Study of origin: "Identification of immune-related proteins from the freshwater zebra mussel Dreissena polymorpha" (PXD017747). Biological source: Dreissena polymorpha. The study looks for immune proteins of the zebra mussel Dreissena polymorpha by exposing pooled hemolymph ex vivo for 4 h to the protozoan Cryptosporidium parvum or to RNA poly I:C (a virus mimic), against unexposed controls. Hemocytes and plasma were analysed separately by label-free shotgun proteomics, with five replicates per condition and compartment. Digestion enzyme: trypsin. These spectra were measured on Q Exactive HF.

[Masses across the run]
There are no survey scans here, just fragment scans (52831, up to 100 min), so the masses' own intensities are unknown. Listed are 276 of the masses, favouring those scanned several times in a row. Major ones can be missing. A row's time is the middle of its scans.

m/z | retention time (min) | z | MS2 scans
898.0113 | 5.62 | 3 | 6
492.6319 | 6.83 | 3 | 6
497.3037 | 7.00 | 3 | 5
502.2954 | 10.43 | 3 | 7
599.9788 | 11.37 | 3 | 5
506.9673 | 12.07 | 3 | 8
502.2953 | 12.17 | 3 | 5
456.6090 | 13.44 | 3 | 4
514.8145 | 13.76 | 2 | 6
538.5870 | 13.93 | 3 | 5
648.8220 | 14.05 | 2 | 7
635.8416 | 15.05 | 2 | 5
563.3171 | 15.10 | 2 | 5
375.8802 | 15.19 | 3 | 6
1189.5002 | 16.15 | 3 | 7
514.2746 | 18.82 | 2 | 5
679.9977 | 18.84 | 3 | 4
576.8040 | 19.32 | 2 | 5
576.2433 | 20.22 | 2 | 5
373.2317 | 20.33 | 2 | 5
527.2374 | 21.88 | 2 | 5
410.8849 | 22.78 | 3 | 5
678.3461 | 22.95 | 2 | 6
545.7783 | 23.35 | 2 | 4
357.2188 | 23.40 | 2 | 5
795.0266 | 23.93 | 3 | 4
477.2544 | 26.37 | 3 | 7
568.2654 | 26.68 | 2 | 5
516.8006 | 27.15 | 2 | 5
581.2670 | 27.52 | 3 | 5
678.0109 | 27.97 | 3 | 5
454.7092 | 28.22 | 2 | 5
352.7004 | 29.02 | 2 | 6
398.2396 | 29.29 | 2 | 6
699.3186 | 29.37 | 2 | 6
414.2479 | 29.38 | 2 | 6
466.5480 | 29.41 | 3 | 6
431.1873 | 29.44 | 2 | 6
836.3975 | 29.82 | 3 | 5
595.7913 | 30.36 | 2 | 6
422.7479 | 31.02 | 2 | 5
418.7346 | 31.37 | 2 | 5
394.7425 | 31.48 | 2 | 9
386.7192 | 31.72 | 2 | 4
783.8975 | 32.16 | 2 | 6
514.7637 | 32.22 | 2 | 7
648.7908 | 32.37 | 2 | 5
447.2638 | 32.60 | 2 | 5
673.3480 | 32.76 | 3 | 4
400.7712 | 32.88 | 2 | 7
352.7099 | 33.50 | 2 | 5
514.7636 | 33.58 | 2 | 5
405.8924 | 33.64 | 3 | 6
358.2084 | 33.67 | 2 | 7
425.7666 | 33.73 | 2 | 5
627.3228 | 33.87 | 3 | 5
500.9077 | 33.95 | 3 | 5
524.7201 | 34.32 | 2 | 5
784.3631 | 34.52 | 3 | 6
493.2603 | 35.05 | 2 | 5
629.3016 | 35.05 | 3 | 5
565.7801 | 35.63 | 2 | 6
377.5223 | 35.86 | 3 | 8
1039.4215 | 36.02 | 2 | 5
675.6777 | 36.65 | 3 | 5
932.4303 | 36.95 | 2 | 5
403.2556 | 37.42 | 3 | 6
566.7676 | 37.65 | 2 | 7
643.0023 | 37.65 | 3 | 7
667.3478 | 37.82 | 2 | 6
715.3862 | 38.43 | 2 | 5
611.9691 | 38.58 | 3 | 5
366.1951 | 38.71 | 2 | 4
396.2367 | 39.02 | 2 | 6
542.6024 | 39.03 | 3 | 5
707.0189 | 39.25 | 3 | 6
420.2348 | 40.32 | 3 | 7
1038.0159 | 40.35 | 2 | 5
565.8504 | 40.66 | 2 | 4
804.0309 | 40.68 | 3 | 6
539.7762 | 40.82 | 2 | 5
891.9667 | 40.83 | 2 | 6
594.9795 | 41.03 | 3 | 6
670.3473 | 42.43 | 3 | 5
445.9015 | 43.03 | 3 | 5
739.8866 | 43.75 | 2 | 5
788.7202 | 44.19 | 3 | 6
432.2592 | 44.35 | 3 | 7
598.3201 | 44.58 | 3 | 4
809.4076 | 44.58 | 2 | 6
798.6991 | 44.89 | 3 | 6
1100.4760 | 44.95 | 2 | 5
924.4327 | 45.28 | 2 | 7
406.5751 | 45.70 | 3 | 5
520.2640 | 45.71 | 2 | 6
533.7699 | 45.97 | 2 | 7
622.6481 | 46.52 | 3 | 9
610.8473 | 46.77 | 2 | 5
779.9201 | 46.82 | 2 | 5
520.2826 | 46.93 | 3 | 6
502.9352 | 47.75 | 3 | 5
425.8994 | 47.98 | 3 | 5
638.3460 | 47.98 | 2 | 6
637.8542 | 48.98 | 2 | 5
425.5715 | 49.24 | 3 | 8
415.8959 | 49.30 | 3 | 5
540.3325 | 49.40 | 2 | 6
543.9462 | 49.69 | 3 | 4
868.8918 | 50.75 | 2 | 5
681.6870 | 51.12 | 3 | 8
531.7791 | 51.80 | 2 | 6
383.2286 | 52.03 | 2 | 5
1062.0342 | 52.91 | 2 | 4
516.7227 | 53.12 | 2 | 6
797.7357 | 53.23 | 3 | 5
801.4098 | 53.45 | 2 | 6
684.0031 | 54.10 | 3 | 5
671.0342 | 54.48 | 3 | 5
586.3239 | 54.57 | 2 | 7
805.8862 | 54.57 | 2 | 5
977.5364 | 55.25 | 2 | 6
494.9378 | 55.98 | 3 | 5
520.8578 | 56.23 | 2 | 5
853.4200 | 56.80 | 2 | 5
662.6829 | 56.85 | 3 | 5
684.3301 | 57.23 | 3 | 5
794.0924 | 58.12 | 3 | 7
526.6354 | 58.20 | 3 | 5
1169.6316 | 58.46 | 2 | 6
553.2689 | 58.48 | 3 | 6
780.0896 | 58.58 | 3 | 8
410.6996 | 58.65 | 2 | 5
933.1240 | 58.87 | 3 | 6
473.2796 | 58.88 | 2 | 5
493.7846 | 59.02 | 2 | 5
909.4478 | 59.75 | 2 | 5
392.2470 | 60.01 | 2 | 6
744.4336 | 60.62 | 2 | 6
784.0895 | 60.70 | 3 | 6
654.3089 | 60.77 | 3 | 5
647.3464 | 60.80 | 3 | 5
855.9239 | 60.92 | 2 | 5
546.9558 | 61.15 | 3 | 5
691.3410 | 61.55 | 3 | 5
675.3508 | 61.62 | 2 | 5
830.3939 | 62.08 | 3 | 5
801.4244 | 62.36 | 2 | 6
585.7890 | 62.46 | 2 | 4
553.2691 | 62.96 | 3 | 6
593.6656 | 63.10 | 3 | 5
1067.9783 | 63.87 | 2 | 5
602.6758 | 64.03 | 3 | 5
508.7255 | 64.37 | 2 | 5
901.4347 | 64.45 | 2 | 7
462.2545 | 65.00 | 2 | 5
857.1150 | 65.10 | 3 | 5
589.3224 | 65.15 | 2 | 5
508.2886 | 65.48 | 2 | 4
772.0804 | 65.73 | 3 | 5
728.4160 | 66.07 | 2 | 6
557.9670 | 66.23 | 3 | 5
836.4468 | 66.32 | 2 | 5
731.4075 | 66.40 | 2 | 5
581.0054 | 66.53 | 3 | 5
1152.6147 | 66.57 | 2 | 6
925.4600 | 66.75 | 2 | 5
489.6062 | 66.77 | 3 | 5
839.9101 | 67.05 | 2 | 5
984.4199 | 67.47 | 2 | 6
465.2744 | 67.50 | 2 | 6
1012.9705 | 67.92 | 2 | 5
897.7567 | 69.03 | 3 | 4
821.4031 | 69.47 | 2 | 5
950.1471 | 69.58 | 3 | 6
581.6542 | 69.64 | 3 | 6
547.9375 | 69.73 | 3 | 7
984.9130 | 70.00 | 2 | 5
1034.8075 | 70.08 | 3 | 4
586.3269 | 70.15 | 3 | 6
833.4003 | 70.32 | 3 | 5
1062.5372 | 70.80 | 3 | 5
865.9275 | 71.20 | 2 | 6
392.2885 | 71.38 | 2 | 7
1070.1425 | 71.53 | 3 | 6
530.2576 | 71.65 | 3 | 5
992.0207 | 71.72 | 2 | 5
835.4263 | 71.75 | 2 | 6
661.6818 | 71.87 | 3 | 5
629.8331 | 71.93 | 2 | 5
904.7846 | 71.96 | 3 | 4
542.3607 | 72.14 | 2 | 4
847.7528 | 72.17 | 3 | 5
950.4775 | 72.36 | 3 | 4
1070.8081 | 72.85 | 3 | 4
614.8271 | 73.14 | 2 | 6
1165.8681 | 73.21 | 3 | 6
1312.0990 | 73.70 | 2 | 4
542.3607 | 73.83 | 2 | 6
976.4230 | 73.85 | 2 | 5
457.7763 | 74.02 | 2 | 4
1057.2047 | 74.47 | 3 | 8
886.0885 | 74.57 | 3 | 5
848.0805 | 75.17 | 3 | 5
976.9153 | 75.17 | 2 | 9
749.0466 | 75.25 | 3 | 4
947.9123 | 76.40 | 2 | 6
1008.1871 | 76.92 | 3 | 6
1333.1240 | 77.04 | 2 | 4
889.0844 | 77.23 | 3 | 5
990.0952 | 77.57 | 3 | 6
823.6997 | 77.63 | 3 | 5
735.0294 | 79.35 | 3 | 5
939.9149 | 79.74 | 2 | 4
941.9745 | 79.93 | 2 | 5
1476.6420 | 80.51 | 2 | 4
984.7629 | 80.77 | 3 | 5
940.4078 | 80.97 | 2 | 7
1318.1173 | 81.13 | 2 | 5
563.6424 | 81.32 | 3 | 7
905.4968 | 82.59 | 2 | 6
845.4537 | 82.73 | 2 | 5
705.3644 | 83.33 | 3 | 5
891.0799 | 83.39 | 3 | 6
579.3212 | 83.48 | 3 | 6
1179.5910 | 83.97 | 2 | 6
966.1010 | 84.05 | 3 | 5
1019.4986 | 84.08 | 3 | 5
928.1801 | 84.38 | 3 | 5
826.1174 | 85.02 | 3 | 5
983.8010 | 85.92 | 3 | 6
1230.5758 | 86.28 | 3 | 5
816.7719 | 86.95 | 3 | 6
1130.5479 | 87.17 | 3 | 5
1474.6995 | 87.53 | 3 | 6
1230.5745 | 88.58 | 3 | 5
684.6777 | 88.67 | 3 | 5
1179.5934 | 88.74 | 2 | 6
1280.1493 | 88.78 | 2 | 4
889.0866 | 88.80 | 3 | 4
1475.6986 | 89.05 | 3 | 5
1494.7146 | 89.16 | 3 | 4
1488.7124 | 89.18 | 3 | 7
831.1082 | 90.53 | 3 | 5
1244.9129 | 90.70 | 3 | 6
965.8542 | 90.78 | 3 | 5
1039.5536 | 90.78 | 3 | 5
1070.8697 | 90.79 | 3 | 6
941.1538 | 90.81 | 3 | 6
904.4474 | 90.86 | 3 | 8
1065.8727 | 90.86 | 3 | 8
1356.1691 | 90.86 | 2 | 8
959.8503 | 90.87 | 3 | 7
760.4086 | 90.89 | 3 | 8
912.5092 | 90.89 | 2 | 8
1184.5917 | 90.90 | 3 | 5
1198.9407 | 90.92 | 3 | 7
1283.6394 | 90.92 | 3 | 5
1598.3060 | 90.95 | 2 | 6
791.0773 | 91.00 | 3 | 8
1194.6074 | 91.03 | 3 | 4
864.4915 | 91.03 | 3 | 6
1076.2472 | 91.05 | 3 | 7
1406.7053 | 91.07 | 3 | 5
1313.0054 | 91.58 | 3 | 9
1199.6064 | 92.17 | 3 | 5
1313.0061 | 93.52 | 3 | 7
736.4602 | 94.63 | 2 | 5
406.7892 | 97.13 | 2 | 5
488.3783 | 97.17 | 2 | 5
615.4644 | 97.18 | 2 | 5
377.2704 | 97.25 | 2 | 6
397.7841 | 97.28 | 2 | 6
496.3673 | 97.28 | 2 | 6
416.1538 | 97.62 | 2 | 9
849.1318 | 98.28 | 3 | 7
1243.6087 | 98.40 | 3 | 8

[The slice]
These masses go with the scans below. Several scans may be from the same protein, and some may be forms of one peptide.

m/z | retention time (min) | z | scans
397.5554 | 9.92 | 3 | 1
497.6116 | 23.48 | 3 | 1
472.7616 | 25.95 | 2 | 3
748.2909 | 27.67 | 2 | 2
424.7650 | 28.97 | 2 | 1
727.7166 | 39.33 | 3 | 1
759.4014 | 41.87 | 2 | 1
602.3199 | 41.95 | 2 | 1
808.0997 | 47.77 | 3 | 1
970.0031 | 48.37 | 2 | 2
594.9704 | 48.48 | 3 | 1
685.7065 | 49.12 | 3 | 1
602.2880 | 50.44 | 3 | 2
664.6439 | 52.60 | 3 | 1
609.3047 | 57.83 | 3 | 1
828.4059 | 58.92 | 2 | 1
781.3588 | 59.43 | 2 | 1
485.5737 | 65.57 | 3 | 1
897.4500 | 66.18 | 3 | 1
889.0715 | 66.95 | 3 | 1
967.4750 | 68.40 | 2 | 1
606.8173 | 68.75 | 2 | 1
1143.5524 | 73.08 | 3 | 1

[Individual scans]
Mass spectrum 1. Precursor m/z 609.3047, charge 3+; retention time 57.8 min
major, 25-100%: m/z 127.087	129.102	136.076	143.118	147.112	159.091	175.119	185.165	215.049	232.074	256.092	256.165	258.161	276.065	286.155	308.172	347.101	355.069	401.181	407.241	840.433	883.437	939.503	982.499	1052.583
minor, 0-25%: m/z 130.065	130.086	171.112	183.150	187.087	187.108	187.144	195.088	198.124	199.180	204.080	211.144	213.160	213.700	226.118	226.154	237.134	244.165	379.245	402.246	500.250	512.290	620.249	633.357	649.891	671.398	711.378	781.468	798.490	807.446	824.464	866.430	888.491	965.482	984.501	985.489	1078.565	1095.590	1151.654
What each peak is: 147.112 -> y1 +K; 512.290 -> y4 +GHK(carb); 883.437 -> y7 +DQQ; 982.499 -> y8 +V; 1095.590 -> y9 +L; 232.074 -> b2 +AC(cam); 347.101 -> b3 +D; 129.102 -> y1-H2O; 130.086 -> y1-NH3; 965.482 -> y8-NH3; 1078.565 -> y9-NH3; 204.080 -> a2; 401.181 -> internal-DVW; 500.250 -> internal-DVWV; 159.091 -> imm W
Potential peptides:
1. AC(cam)DVWVLVDQQGHK(carb)K (90%)

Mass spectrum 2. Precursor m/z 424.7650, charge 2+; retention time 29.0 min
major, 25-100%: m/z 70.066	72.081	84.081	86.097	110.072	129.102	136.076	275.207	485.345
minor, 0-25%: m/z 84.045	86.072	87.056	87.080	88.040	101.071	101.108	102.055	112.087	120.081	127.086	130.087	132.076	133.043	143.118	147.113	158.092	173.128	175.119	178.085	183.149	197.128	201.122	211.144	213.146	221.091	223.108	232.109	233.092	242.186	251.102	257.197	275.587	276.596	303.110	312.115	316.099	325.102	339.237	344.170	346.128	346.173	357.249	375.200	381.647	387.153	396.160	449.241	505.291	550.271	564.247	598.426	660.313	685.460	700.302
What each peak is: 147.113 -> y1 +K; 275.207 -> y2 +K; 485.345 -> y4 +PI; 598.426 -> y5 +I; 685.460 -> y6 +S; 251.102 -> b2 +YS; 129.102 -> y1-H2O; 130.087 -> y1-NH3; 257.197 -> y2-H2O; 233.092 -> b2-H2O; 346.173 -> b3-H2O; 223.108 -> a2; 173.128 -> internal-SI-CO; 183.149 -> internal-IP-CO; 201.122 -> internal-SI; 211.144 -> internal-IP; 242.186 -> internal-IK; 339.237 -> internal-PIK; 70.066 -> imm P; 84.081 -> imm K-NH3; 86.097 -> imm L/I; 101.108 -> imm K; 136.076 -> imm Y
Potential peptides:
1. YSIPIKK (90%)

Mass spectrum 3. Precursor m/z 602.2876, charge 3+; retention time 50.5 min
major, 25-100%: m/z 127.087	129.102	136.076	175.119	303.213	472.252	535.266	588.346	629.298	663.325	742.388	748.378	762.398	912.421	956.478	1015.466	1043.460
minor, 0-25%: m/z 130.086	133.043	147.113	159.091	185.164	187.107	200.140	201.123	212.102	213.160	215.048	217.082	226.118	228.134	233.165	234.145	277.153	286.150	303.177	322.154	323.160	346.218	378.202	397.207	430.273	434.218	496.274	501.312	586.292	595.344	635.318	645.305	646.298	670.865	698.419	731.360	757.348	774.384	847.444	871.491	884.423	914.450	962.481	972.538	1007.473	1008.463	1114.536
What each peak is: 175.119 -> y1 +R; 303.177 -> y2 +Q; 434.218 -> y3 +M; 535.266 -> y4 +T; 663.325 -> y5 +Q; 762.398 -> y6 +V; 1007.473 -> y9 +GGM; 472.252 -> b4; 635.318 -> b5 +Y; 912.421 -> b8 +YGG; 1043.460 -> b9 +M; 286.150 -> y2-NH3; 646.298 -> y5-NH3; 323.160 -> y5-H2O²⁺; 884.423 -> a8; 1015.466 -> a9; 200.140 -> internal-VQ-CO; 228.134 -> internal-VQ; 136.076 -> imm Y
Potential peptides:
1. SRIDYYGGMVQTMQR (99%)

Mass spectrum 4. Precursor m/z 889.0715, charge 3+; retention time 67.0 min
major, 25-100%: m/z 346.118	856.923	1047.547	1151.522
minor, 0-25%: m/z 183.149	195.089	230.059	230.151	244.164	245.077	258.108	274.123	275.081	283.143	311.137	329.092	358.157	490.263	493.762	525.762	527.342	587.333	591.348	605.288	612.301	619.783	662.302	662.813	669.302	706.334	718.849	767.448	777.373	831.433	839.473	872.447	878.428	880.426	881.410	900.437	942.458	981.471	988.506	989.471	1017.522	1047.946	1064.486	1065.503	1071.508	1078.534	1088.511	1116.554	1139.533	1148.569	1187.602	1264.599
What each peak is: 490.263 -> y4; 605.288 -> y5 +D; 706.334 -> y6 +T; 777.373 -> y7 +A; 878.428 -> y8 +T; 1064.486 -> y10 +GE; 1151.522 -> y11 +S; 1264.599 -> y12 +L; 311.137 -> b2 +YF; 1139.533 -> b9; 989.471 -> y9-H2O; 283.143 -> a2
Potential peptides:
1. YFGHYDKIDEMLSGETATDRSDL via the M+2 peak (90%)

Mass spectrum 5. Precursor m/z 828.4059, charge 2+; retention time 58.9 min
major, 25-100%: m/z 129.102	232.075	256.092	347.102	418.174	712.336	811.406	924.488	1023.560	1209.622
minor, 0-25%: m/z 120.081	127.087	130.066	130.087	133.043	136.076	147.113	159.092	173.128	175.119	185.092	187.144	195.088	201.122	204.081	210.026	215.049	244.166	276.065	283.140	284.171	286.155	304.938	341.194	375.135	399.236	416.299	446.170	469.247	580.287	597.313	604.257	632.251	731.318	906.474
What each peak is: 147.113 -> y1 +K; 284.171 -> y2 +H; 341.194 -> y3 +G; 469.247 -> y4 +Q; 597.313 -> y5 +Q; 712.336 -> y6 +D; 811.406 -> y7 +V; 924.488 -> y8 +L; 1023.560 -> y9 +V; 232.075 -> b2 +AC(cam); 347.102 -> b3 +D; 446.170 -> b4 +V; 632.251 -> b5 +W; 731.318 -> b6 +V; 129.102 -> y1-H2O; 130.087 -> y1-NH3; 580.287 -> y5-NH3; 906.474 -> y8-H2O; 204.081 -> a2; 418.174 -> a4; 604.257 -> a5; 195.088 -> internal-GH; 276.065 -> internal-C(cam)D; 286.155 -> internal-VW; 375.135 -> internal-C(cam)DV; 399.236 -> internal-WVL; 133.043 -> imm C(cam); 159.092 -> imm W
Potential peptides:
1. AC(cam)DVWVLVDQQGHK via the M+1 peak (99%)

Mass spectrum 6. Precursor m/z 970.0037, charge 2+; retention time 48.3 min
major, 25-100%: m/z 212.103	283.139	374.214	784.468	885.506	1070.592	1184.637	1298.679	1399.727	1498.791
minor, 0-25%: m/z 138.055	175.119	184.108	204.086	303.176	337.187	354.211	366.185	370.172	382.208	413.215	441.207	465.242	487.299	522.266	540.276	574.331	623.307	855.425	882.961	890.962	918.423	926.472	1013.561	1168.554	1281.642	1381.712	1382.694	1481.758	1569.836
What each peak is: 175.119 -> y1 +R; 303.176 -> y2 +Q; 374.214 -> y3 +A; 487.299 -> y4 +I; 574.331 -> y5 +S; 784.468 -> y7 +PL; 885.506 -> y8 +T; 1013.561 -> y9 +Q; 1070.592 -> y10 +G; 1184.637 -> y11 +N; 1298.679 -> y12 +N; 1399.727 -> y13 +T; 1498.791 -> y14 +V; 1569.836 -> y15 +A; 890.962 -> y17²⁺ +PN; 370.172 -> b4; 441.207 -> b5 +A; 540.276 -> b6 +V; 1281.642 -> y12-NH3; 1381.712 -> y13-H2O; 1382.694 -> y13-NH3; 1481.758 -> y14-NH3; 522.266 -> b6-H2O; 623.307 -> b7-H2O; 413.215 -> a5; 184.108 -> internal-PN-CO; 212.103 -> internal-PN; 283.139 -> internal-PNA; 382.208 -> internal-PNAV
Potential peptides:
1. ASPNAVTNNGQTPLSIAQR (99%)

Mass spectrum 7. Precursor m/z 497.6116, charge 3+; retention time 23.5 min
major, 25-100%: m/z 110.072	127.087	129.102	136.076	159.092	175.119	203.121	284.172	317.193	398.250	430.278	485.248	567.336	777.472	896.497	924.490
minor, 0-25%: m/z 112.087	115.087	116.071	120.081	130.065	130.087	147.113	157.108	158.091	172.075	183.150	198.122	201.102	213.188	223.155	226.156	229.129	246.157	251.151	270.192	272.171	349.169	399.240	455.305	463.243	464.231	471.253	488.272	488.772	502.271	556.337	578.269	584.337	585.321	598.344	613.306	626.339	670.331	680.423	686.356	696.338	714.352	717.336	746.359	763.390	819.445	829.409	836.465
What each peak is: 175.119 -> y1 +R; 246.157 -> y2 +A; 317.193 -> y3 +A; 430.278 -> y4 +I; 567.336 -> y5 +H; 284.172 -> y5²⁺; 680.423 -> y6 +L; 777.472 -> y7 +P; 485.248 -> b4; 613.306 -> b5 +Q; 714.352 -> b6 +T; 924.490 -> b8 +PL; 157.108 -> y1-H2O; 158.091 -> y1-NH3; 229.129 -> y2-NH3; 696.338 -> b6-H2O; 349.169 -> b6-NH3²⁺; 686.356 -> a6; 896.497 -> a8; 223.155 -> internal-LH-CO; 251.151 -> internal-LH; 110.072 -> imm H; 112.087 -> imm R-NH3
Potential peptides:
1. AREQQTPLHIAAR (99%)

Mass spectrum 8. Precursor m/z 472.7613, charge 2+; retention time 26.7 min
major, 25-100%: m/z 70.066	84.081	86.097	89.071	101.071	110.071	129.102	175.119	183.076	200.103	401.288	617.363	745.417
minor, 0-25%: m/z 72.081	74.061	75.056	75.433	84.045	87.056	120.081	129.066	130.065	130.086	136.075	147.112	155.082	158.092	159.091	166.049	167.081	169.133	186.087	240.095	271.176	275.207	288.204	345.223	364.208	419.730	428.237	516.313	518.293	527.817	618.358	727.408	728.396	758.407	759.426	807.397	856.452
What each peak is: 175.119 -> y1 +R; 288.204 -> y2 +I; 401.288 -> y3 +I; 516.313 -> y4 +D; 617.363 -> y5 +T; 745.417 -> y6 +Q; 200.103 -> b2 +AQ; 158.092 -> y1-NH3; 271.176 -> y2-NH3; 727.408 -> y6-H2O; 728.396 -> y6-NH3; 364.208 -> y6-H2O²⁺; 856.452 -> y7-NH3; 428.237 -> y7-H2O²⁺; 183.076 -> b2-NH3; 74.061 -> imm T; 84.045 -> imm Q-NH3; 86.097 -> imm L/I; 101.071 -> imm Q
Potential peptides:
1. AQQTDIIR (99%)

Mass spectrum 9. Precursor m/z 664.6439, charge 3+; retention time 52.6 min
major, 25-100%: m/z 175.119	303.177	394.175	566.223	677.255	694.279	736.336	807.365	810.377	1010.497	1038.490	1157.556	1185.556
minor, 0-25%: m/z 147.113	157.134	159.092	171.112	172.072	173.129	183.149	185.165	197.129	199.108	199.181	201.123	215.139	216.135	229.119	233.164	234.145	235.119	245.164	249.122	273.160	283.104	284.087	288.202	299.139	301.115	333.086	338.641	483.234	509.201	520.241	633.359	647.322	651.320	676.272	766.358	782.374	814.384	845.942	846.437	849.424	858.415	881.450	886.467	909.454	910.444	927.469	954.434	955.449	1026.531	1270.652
What each peak is: 147.113 -> y1 +K; 234.145 -> y2 +S; 394.175 -> y3 +C(cam); 509.201 -> y4 +D; 566.223 -> y5 +G; 694.279 -> y6 +Q; 807.365 -> y7 +L; 954.434 -> y8 +F; 483.234 -> b3 +YYR; 810.377 -> b6 +PTE; 1038.490 -> b8 +VE; 1185.556 -> b9 +F; 216.135 -> y2-H2O; 676.272 -> y6-H2O; 677.255 -> y6-NH3; 338.641 -> y6-H2O²⁺; 299.139 -> a2; 1010.497 -> a8; 1157.556 -> a9; 171.112 -> internal-PT-CO; 199.108 -> internal-PT; 201.123 -> internal-EV-CO; 229.119 -> internal-EV; 301.115 -> internal-QGD; 333.086 -> internal-GDC(cam)
Potential peptides:
1. YYRPTEVEFLQGDC(cam)SK (99%)

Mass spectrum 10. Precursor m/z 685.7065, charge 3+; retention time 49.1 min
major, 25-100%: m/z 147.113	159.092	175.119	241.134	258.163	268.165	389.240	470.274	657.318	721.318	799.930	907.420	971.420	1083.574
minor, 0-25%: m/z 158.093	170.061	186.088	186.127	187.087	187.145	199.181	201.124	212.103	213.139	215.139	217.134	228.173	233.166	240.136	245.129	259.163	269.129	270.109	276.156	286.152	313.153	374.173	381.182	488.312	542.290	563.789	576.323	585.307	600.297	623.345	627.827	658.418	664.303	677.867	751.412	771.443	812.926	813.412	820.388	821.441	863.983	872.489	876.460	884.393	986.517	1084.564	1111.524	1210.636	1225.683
What each peak is: no ion series assigned
Potential peptides: not identified

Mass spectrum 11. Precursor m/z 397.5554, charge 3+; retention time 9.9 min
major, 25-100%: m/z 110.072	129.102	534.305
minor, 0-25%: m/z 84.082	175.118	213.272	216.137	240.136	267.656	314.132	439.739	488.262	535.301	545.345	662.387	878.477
What each peak is: 175.118 -> y1 +R; 534.305 -> y4 +PVY; 267.656 -> y4²⁺; 662.387 -> y5 +K; 878.477 -> y7 +SE; 439.739 -> y7²⁺; 488.262 -> y8²⁺ +P; 216.137 -> b2 +SK; 314.132 -> internal-PSE; 84.082 -> imm K-NH3
Potential peptides:
1. SKPSEKPVYR (99%)

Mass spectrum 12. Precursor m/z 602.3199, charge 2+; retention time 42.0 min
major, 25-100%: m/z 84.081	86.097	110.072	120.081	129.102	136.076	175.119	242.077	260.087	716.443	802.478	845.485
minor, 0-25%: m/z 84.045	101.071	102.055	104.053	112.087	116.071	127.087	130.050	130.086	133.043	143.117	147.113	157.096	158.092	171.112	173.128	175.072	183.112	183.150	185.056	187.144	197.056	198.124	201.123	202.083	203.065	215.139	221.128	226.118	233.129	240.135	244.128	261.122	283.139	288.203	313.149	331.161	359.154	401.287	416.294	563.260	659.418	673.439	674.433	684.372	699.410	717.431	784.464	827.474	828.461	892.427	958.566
What each peak is: 175.119 -> y1 +R; 288.203 -> y2 +I; 401.287 -> y3 +I; 659.418 -> y5 +SK(carb); 716.443 -> y6 +G; 845.485 -> y7 +E; 203.065 -> b2 +DS; 260.087 -> b3 +G; 359.154 -> b4 +V; 158.092 -> y1-NH3; 699.410 -> y6-NH3; 827.474 -> y7-H2O; 828.461 -> y7-NH3; 185.056 -> b2-H2O; 242.077 -> b3-H2O; 175.072 -> a2; 331.161 -> a4; 226.118 -> internal-SGV-H2O; 244.128 -> internal-SGV; 84.045 -> imm E-H2O; 86.097 -> imm L/I; 102.055 -> imm E; 112.087 -> imm R-NH3
Potential peptides:
1. DSGVEGSK(carb)IIR (90%)

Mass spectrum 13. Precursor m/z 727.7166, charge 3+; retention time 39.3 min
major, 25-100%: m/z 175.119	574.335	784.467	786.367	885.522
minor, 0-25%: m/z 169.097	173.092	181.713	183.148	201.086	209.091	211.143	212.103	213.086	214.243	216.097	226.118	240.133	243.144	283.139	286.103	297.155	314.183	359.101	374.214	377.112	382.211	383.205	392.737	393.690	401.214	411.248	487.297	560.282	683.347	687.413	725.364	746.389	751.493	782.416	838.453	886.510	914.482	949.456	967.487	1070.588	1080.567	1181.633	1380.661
Relative to scan 6, the neutral mass is about 242.14 Da heavier. Shared peaks include that scan's y1, y3, y4, y5, y7, y8 and y10. Shifted by that mass: that scan's b5 to 683.347 (b7 here), b6 to 782.416 (b8 here).
What each peak is: 175.119 -> y1 +R; 374.214 -> y3 +AQ; 487.297 -> y4 +I; 574.335 -> y5 +S; 687.413 -> y6 +L; 784.467 -> y7 +P; 392.737 -> y7²⁺; 885.522 -> y8 +T; 1070.588 -> y10 +GQ; 243.144 -> b2 +NK; 314.183 -> b3 +A; 401.214 -> b4 +S; 683.347 -> b7 +PNA; 782.416 -> b8 +V; 226.118 -> b2-NH3; 297.155 -> b3-NH3; 383.205 -> b4-H2O; 1380.661 -> b14-NH3; 183.148 -> internal-PL-CO; 211.143 -> internal-PL; 212.103 -> internal-PN; 216.097 -> internal-TN; 283.139 -> internal-PNA; 382.211 -> internal-PNAV
Potential peptides:
1. NKASPNAVTNNGQTPLSIAQR (99%)

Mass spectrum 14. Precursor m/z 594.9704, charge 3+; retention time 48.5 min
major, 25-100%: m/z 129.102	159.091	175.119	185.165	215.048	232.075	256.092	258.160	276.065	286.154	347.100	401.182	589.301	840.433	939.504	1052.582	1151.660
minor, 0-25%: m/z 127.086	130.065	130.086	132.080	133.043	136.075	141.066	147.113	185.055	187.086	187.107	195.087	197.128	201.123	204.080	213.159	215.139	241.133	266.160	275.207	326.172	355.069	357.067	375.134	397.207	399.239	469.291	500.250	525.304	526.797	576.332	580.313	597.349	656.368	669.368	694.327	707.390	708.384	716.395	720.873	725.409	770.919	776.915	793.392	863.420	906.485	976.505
Against scan 1, the neutral mass is about 43.00 Da lighter. The peaks in common include scan 1's b2, b3 and y1. Shifted by that mass: scan 1's y4 to 469.291, y7 to 840.433, y8 to 939.504, y9 to 1052.582.
What each peak is: 147.113 -> y1 +K; 275.207 -> y2 +K; 469.291 -> y4 +GH; 597.349 -> y5 +Q; 725.409 -> y6 +Q; 840.433 -> y7 +D; 939.504 -> y8 +V; 1052.582 -> y9 +L; 526.797 -> y9²⁺; 1151.660 -> y10 +V; 576.332 -> y10²⁺; 669.368 -> y11²⁺ +W; 232.075 -> b2 +AC(cam); 347.100 -> b3 +D; 129.102 -> y1-H2O; 130.086 -> y1-NH3; 580.313 -> y5-NH3; 708.384 -> y6-NH3; 204.080 -> a2; 589.301 -> precursor-NH3³⁺; 185.165 -> internal-VL-CO; 195.087 -> internal-GH; 213.159 -> internal-VL; 258.160 -> internal-VW-CO; 266.160 -> internal-HK; 276.065 -> internal-C(cam)D; 286.154 -> internal-VW; 375.134 -> internal-C(cam)DV; 399.239 -> internal-WVL; 401.182 -> internal-DVW; 500.250 -> internal-DVWV; 133.043 -> imm C(cam); 159.091 -> imm W
Potential peptides:
1. AC(cam)DVWVLVDQQGHKK (99%)

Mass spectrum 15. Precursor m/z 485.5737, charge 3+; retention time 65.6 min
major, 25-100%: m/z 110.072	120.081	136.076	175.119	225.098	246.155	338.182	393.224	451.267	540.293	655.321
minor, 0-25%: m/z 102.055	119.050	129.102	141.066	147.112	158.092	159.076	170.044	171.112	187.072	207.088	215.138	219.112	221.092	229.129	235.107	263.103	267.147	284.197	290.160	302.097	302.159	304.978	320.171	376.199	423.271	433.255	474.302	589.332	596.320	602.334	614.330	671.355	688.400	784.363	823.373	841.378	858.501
What each peak is: 175.119 -> y1 +R; 246.155 -> y2 +A; 393.224 -> y3 +F; 540.293 -> y4 +F; 655.321 -> y5 +D; 784.363 -> y6 +E; 841.378 -> y7 +G; 225.098 -> b2 +HS; 338.182 -> b3 +L; 451.267 -> b4 +L; 614.330 -> b5 +Y; 671.355 -> b6 +G; 158.092 -> y1-NH3; 229.129 -> y2-NH3; 376.199 -> y3-NH3; 823.373 -> y7-H2O; 207.088 -> b2-H2O; 320.171 -> b3-H2O; 433.255 -> b4-H2O; 596.320 -> b5-H2O; 423.271 -> a4; 159.076 -> internal-GE-CO; 187.072 -> internal-GE; 219.112 -> internal-FA; 221.092 -> internal-YG; 235.107 -> internal-DF-CO; 263.103 -> internal-DF; 302.097 -> internal-GED; 102.055 -> imm E; 110.072 -> imm H; 120.081 -> imm F; 136.076 -> imm Y
Potential peptides:
1. HSLLYGEDFFAR (99%)

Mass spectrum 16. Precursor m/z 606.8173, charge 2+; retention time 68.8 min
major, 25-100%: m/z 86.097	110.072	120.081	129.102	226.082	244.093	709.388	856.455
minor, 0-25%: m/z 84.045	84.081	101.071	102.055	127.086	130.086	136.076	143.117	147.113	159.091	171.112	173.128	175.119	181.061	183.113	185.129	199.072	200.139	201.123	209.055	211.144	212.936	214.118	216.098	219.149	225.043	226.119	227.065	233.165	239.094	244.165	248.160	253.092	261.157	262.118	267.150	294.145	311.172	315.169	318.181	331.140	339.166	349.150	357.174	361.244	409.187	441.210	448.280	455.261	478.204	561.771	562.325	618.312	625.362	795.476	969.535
What each peak is: 147.113 -> y1 +K; 248.160 -> y2 +T; 361.244 -> y3 +L; 448.280 -> y4 +S; 562.325 -> y5 +N; 709.388 -> y6 +F; 856.455 -> y7 +F; 969.535 -> y8 +I; 244.093 -> b2 +EN; 357.174 -> b3 +I; 129.102 -> y1-H2O; 130.086 -> y1-NH3; 226.082 -> b2-H2O; 227.065 -> b2-NH3; 339.166 -> b3-H2O; 102.055 -> a1; 216.098 -> a2; 173.128 -> internal-SL-CO; 183.113 -> internal-SL-H2O; 201.123 -> internal-SL; 262.118 -> internal-FN; 331.140 -> internal-FNS-H2O; 349.150 -> internal-FNS; 409.187 -> internal-FFN; 84.045 -> imm E-H2O; 84.081 -> imm K-NH3; 86.097 -> imm L/I; 120.081 -> imm F
Potential peptides:
1. ENIFFNSLTK (99%)

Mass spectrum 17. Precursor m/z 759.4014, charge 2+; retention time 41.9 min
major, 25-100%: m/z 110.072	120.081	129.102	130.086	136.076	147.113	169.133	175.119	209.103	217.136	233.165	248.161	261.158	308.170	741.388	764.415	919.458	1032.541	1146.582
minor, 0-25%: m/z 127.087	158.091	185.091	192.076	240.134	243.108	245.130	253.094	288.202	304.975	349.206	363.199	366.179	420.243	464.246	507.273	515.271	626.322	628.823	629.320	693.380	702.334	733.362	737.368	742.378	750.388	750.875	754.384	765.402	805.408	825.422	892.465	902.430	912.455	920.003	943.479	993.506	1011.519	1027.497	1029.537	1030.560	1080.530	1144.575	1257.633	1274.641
What each peak is: 147.113 -> y1 +K; 248.161 -> y2 +T; 349.206 -> y3 +T; 420.243 -> y4 +A; 507.273 -> y5 +S; 693.380 -> y7 +SV; 764.415 -> y8 +A; 892.465 -> y9 +Q; 1029.537 -> y10 +H; 515.271 -> y10²⁺; 1144.575 -> y11 +D; 1257.633 -> y12 +L; 629.320 -> y12²⁺; 261.158 -> b2 +FL; 626.322 -> b5 +LDH; 754.384 -> b6 +Q; 825.422 -> b7 +A; 912.455 -> b8 +S; 1011.519 -> b9 +V; 129.102 -> y1-H2O; 130.086 -> y1-NH3; 737.368 -> b6-NH3; 993.506 -> b9-H2O; 1080.530 -> b10-H2O; 233.165 -> a2; 750.388 -> precursor-H2O²⁺; 750.875 -> precursor-NH3²⁺; 253.094 -> internal-DH; 110.072 -> imm H; 120.081 -> imm F
Potential peptides:
1. FLLDHQASVSATTK (99%)

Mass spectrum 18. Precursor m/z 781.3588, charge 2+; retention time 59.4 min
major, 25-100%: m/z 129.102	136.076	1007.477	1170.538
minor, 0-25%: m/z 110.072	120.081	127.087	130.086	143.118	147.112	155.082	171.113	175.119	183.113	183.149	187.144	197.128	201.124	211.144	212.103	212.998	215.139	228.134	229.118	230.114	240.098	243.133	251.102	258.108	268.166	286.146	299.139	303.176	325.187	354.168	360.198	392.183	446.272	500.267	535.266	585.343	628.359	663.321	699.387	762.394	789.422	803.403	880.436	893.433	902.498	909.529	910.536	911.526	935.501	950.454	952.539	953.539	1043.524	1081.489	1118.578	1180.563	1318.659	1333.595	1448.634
Compared with scan 3, this peptide measures about 243.14 Da lighter. Recurring here: that scan's y1, y2, y4, y5, y6 and y9. Shifted by that mass: scan 3's b4 to 229.118 (b2 here), b5 to 392.183 (b3 here).
What each peak is: 175.119 -> y1 +R; 303.176 -> y2 +Q; 535.266 -> y4 +TM; 663.321 -> y5 +Q; 762.394 -> y6 +V; 893.433 -> y7 +M; 950.454 -> y8 +G; 1007.477 -> y9 +G; 1170.538 -> y10 +Y; 1333.595 -> y11 +Y; 1448.634 -> y12 +D; 229.118 -> b2 +ID; 392.183 -> b3 +Y; 286.146 -> y2-NH3; 201.124 -> a2; 212.103 -> internal-QT-H2O; 228.134 -> internal-VQ; 230.114 -> internal-QT; 136.076 -> imm Y
Potential peptides:
1. IDYYGGMVQTMQR (99%)

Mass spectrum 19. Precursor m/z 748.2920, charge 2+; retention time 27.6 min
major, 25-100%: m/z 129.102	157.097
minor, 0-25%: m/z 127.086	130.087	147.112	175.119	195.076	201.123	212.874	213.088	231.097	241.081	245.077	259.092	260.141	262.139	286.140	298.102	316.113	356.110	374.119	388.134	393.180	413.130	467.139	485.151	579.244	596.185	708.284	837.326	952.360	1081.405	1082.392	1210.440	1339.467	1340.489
What each peak is: 262.139 -> y2 +KD; 393.180 -> y3 +M; 579.244 -> y5 +GE; 708.284 -> y6 +E; 837.326 -> y7 +E; 952.360 -> y8 +D; 1081.405 -> y9 +E; 1210.440 -> y10 +E; 1339.467 -> y11 +E; 157.097 -> b2 +GV; 286.140 -> b3 +E; 129.102 -> a2; 231.097 -> internal-EE-CO; 241.081 -> internal-EE-H2O; 245.077 -> internal-ED; 259.092 -> internal-EE; 260.141 -> internal-MK; 298.102 -> internal-EEG-H2O; 316.113 -> internal-EEG; 356.110 -> internal-EED-H2O; 374.119 -> internal-EED; 388.134 -> internal-EEE
Potential peptides:
1. GVEEEDEEGEMKD (99%)

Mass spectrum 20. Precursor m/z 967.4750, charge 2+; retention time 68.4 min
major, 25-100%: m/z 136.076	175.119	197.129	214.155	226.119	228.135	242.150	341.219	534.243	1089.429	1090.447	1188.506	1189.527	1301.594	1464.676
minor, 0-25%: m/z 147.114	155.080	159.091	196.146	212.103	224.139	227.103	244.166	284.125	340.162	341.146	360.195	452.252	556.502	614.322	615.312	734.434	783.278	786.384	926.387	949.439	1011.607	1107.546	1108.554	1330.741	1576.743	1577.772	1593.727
What each peak is: 175.119 -> y1 +R; 534.243 -> y4 +QC(cam)A; 926.387 -> y7 +YND; 1089.429 -> y8 +Y; 1188.506 -> y9 +V; 1301.594 -> y10 +I; 1464.676 -> y11 +Y; 242.150 -> b2 +QL; 341.219 -> b3 +V; 224.139 -> b2-H2O; 452.252 -> b4-NH3; 614.322 -> b5-H2O; 615.312 -> b5-NH3; 214.155 -> a2; 228.135 -> internal-VQ; 136.076 -> imm Y
Potential peptides:
1. QLVQYIVYYNDQC(cam)AR via the M+1 peak (99%)

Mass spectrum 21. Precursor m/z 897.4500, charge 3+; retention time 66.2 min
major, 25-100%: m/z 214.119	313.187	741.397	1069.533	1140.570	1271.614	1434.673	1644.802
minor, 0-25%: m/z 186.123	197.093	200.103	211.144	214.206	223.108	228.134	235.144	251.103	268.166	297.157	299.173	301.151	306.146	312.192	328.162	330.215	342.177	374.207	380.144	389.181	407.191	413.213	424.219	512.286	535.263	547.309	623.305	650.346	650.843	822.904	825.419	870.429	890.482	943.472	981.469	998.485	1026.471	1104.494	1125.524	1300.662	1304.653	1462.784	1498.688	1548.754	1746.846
What each peak is: 547.309 -> y5; 870.429 -> y8 +EGH; 998.485 -> y9 +Q; 1069.533 -> y10 +A; 535.263 -> y10²⁺; 1140.570 -> y11 +A; 1271.614 -> y12 +M; 1434.673 -> y13 +Y; 1644.802 -> y15 +PL; 822.904 -> y15²⁺; 214.119 -> b2 +VN; 313.187 -> b3 +V; 512.286 -> b5 +QA; 741.397 -> b7 +QT; 981.469 -> y9-NH3; 197.093 -> b2-NH3; 424.219 -> b4-NH3; 623.305 -> b6-NH3; 186.123 -> a2; 200.103 -> internal-QA; 211.144 -> internal-PL; 228.134 -> internal-VQ; 299.173 -> internal-VQA; 301.151 -> internal-AQT; 306.146 -> internal-TGF; 312.192 -> internal-TPL; 328.162 -> internal-QAQ; 342.177 -> internal-NVQ; 374.207 -> internal-PLY; 407.191 -> internal-TGFT; 413.213 -> internal-NVQA
Potential peptides:
1. VNVQAQTGFTPLYMAAQEGHSDVVK (99%)

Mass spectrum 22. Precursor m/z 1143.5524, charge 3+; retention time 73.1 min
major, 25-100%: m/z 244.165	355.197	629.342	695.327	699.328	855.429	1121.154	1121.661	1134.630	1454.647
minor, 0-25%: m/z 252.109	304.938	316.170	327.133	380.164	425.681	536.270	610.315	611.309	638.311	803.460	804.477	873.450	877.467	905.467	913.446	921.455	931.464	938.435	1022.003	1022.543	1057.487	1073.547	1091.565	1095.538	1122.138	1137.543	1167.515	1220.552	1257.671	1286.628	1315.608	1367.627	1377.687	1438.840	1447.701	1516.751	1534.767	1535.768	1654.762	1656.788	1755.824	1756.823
What each peak is: 244.165 -> y2 +PK; 536.270 -> y4 +YE; 699.328 -> y5 +Y; 855.429 -> y7 +GV; 1057.487 -> y9 +SD; 1220.552 -> y10 +Y; 1367.627 -> y11 +F; 1454.647 -> y12 +S; 1654.762 -> y14 +SL; 1755.824 -> y15 +T; 316.170 -> b3 +MAI; 638.311 -> b6 +ANH; 695.327 -> b7 +G; 905.467 -> b9 +PI; 1091.565 -> b11 +SV; 1534.767 -> b16; 1286.628 -> b25²⁺; 355.197 -> y3-H2O; 938.435 -> y16-NH3²⁺; 1073.547 -> b11-H2O; 1516.751 -> b16-H2O; 921.455 -> b19-H2O²⁺; 1022.003 -> b21-NH3²⁺; 1095.538 -> b22-NH3²⁺; 610.315 -> a6; 877.467 -> a9; 252.109 -> internal-NH; 327.133 -> internal-YY; 1535.768 -> b16+i; 1756.823 -> y15+i
Potential peptides:
1. MAIANHGPISVGIDASHTSLSFYSDGVYYEPK via the M+2 peak (99%)

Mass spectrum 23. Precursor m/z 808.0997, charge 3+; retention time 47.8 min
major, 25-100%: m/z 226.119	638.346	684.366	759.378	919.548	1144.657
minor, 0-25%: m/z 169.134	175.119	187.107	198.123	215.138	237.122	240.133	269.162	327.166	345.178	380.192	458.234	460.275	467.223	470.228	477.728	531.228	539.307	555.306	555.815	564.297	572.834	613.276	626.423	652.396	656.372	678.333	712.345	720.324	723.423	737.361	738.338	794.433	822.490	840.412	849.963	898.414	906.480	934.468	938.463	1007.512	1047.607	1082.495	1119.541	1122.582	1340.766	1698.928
What each peak is: 175.119 -> y1 +R; 539.307 -> y4 +HQV; 652.396 -> y5 +L; 723.423 -> y6 +A; 822.490 -> y7 +V; 919.548 -> y8 +P; 460.275 -> y8²⁺; 1047.607 -> y9 +Q; 1144.657 -> y10 +P; 572.834 -> y10²⁺; 1340.766 -> y12 +PV; 1698.928 -> y16; 849.963 -> y16²⁺; 345.178 -> b4; 1082.495 -> b12; 240.133 -> b3-H2O; 327.166 -> b4-H2O; 380.192 -> internal-PGPQ
Potential peptides:
1. ASVSPGPQPSSSPVPQPVALHQVR (90%)

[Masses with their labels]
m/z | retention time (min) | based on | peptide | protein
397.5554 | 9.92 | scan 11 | SKPSEKPVYR | Prenylcysteine lyase domain-containing protein (A0A9D4N3L3)
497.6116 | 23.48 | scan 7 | AREQQTPLHIAAR | Ankyrin (A0A9D4RKC4)
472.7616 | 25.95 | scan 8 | AQQTDIIR | Ankyrin (A0A9D4RKC4)
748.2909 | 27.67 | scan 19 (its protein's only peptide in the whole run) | GVEEEDEEGEMKD | Uncharacterized protein (A0A9D4L0N0) (rests on one peptide)
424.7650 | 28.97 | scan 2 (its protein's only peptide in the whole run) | YSIPIKK | ERp29 N-terminal domain-containing protein (A0A9D4NDZ4) (rests on one peptide)
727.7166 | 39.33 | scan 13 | NKASPNAVTNNGQTPLSIAQR | Ankyrin (A0A9D4RKC4)
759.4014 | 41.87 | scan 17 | FLLDHQASVSATTK | Ankyrin (A0A9D4RKC4)
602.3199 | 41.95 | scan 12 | DSGVEGSK(carb)IIR | Ankyrin (A0A9D4RKC4)
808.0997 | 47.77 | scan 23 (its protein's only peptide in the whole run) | ASVSPGPQPSSSPVPQPVALHQVR | MADS-box domain-containing protein (A0A9D4KA75) (rests on one peptide)
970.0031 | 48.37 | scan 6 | ASPNAVTNNGQTPLSIAQR | Ankyrin (A0A9D4RKC4)
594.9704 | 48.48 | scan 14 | AC(cam)DVWVLVDQQGHKK | Counting factor associated protein D (A0A9D4JHU1)
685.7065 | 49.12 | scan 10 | unassigned | -
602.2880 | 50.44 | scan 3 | SRIDYYGGMVQTMQR | Counting factor associated protein D (A0A9D4JHU1)
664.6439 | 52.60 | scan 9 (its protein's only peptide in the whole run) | YYRPTEVEFLQGDC(cam)SK | GDP-mannose 4,6-dehydratase (A0A9D3Z673) (rests on one peptide)
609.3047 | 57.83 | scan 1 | AC(cam)DVWVLVDQQGHK(carb)K | Counting factor associated protein D (A0A9D4JHU1)
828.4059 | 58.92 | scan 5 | AC(cam)DVWVLVDQQGHK via the M+1 peak | Counting factor associated protein D (A0A9D4JHU1)
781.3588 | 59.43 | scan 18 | IDYYGGMVQTMQR | Counting factor associated protein D (A0A9D4JHU1)
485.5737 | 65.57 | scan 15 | HSLLYGEDFFAR | Ankyrin (A0A9D4RKC4)
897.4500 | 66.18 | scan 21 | VNVQAQTGFTPLYMAAQEGHSDVVK | Ankyrin (A0A9D4RKC4)
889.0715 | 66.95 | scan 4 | YFGHYDKIDEMLSGETATDRSDL via the M+2 peak | Prenylcysteine lyase domain-containing protein (A0A9D4N3L3)
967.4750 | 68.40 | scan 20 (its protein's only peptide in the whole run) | QLVQYIVYYNDQC(cam)AR via the M+1 peak | Uncharacterized protein (A0A9D4RSN1) (rests on one peptide)
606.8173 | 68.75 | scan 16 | ENIFFNSLTK | Prenylcysteine lyase domain-containing protein (A0A9D4N3L3)
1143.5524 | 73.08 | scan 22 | MAIANHGPISVGIDASHTSLSFYSDGVYYEPK via the M+2 peak | Counting factor associated protein D (A0A9D4JHU1)

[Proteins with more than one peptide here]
- Scans 1, 3, 5, 14, 18 and 22: 5 peptides of Counting factor associated protein D (DPMN_137614, A0A9D4JHU1). These scans cover residues 69-83, 145-159 and 459-490 of its 553 residues.
- Scans 4, 11 and 16: 3 peptides of Prenylcysteine lyase domain-containing protein (DPMN_011423, A0A9D4N3L3). These scans cover residues 374-383, 391-400 and 479-501 of its 501 residues.
- Scans 6, 7, 8, 12, 13, 15, 17 and 21: 8 peptides of Ankyrin (DPMN_032706, A0A9D4RKC4). These scans cover residues 108-132, 452-459, 472-484, 734-747, 771-791, 964-974 and 997-1008 of its 1138 residues.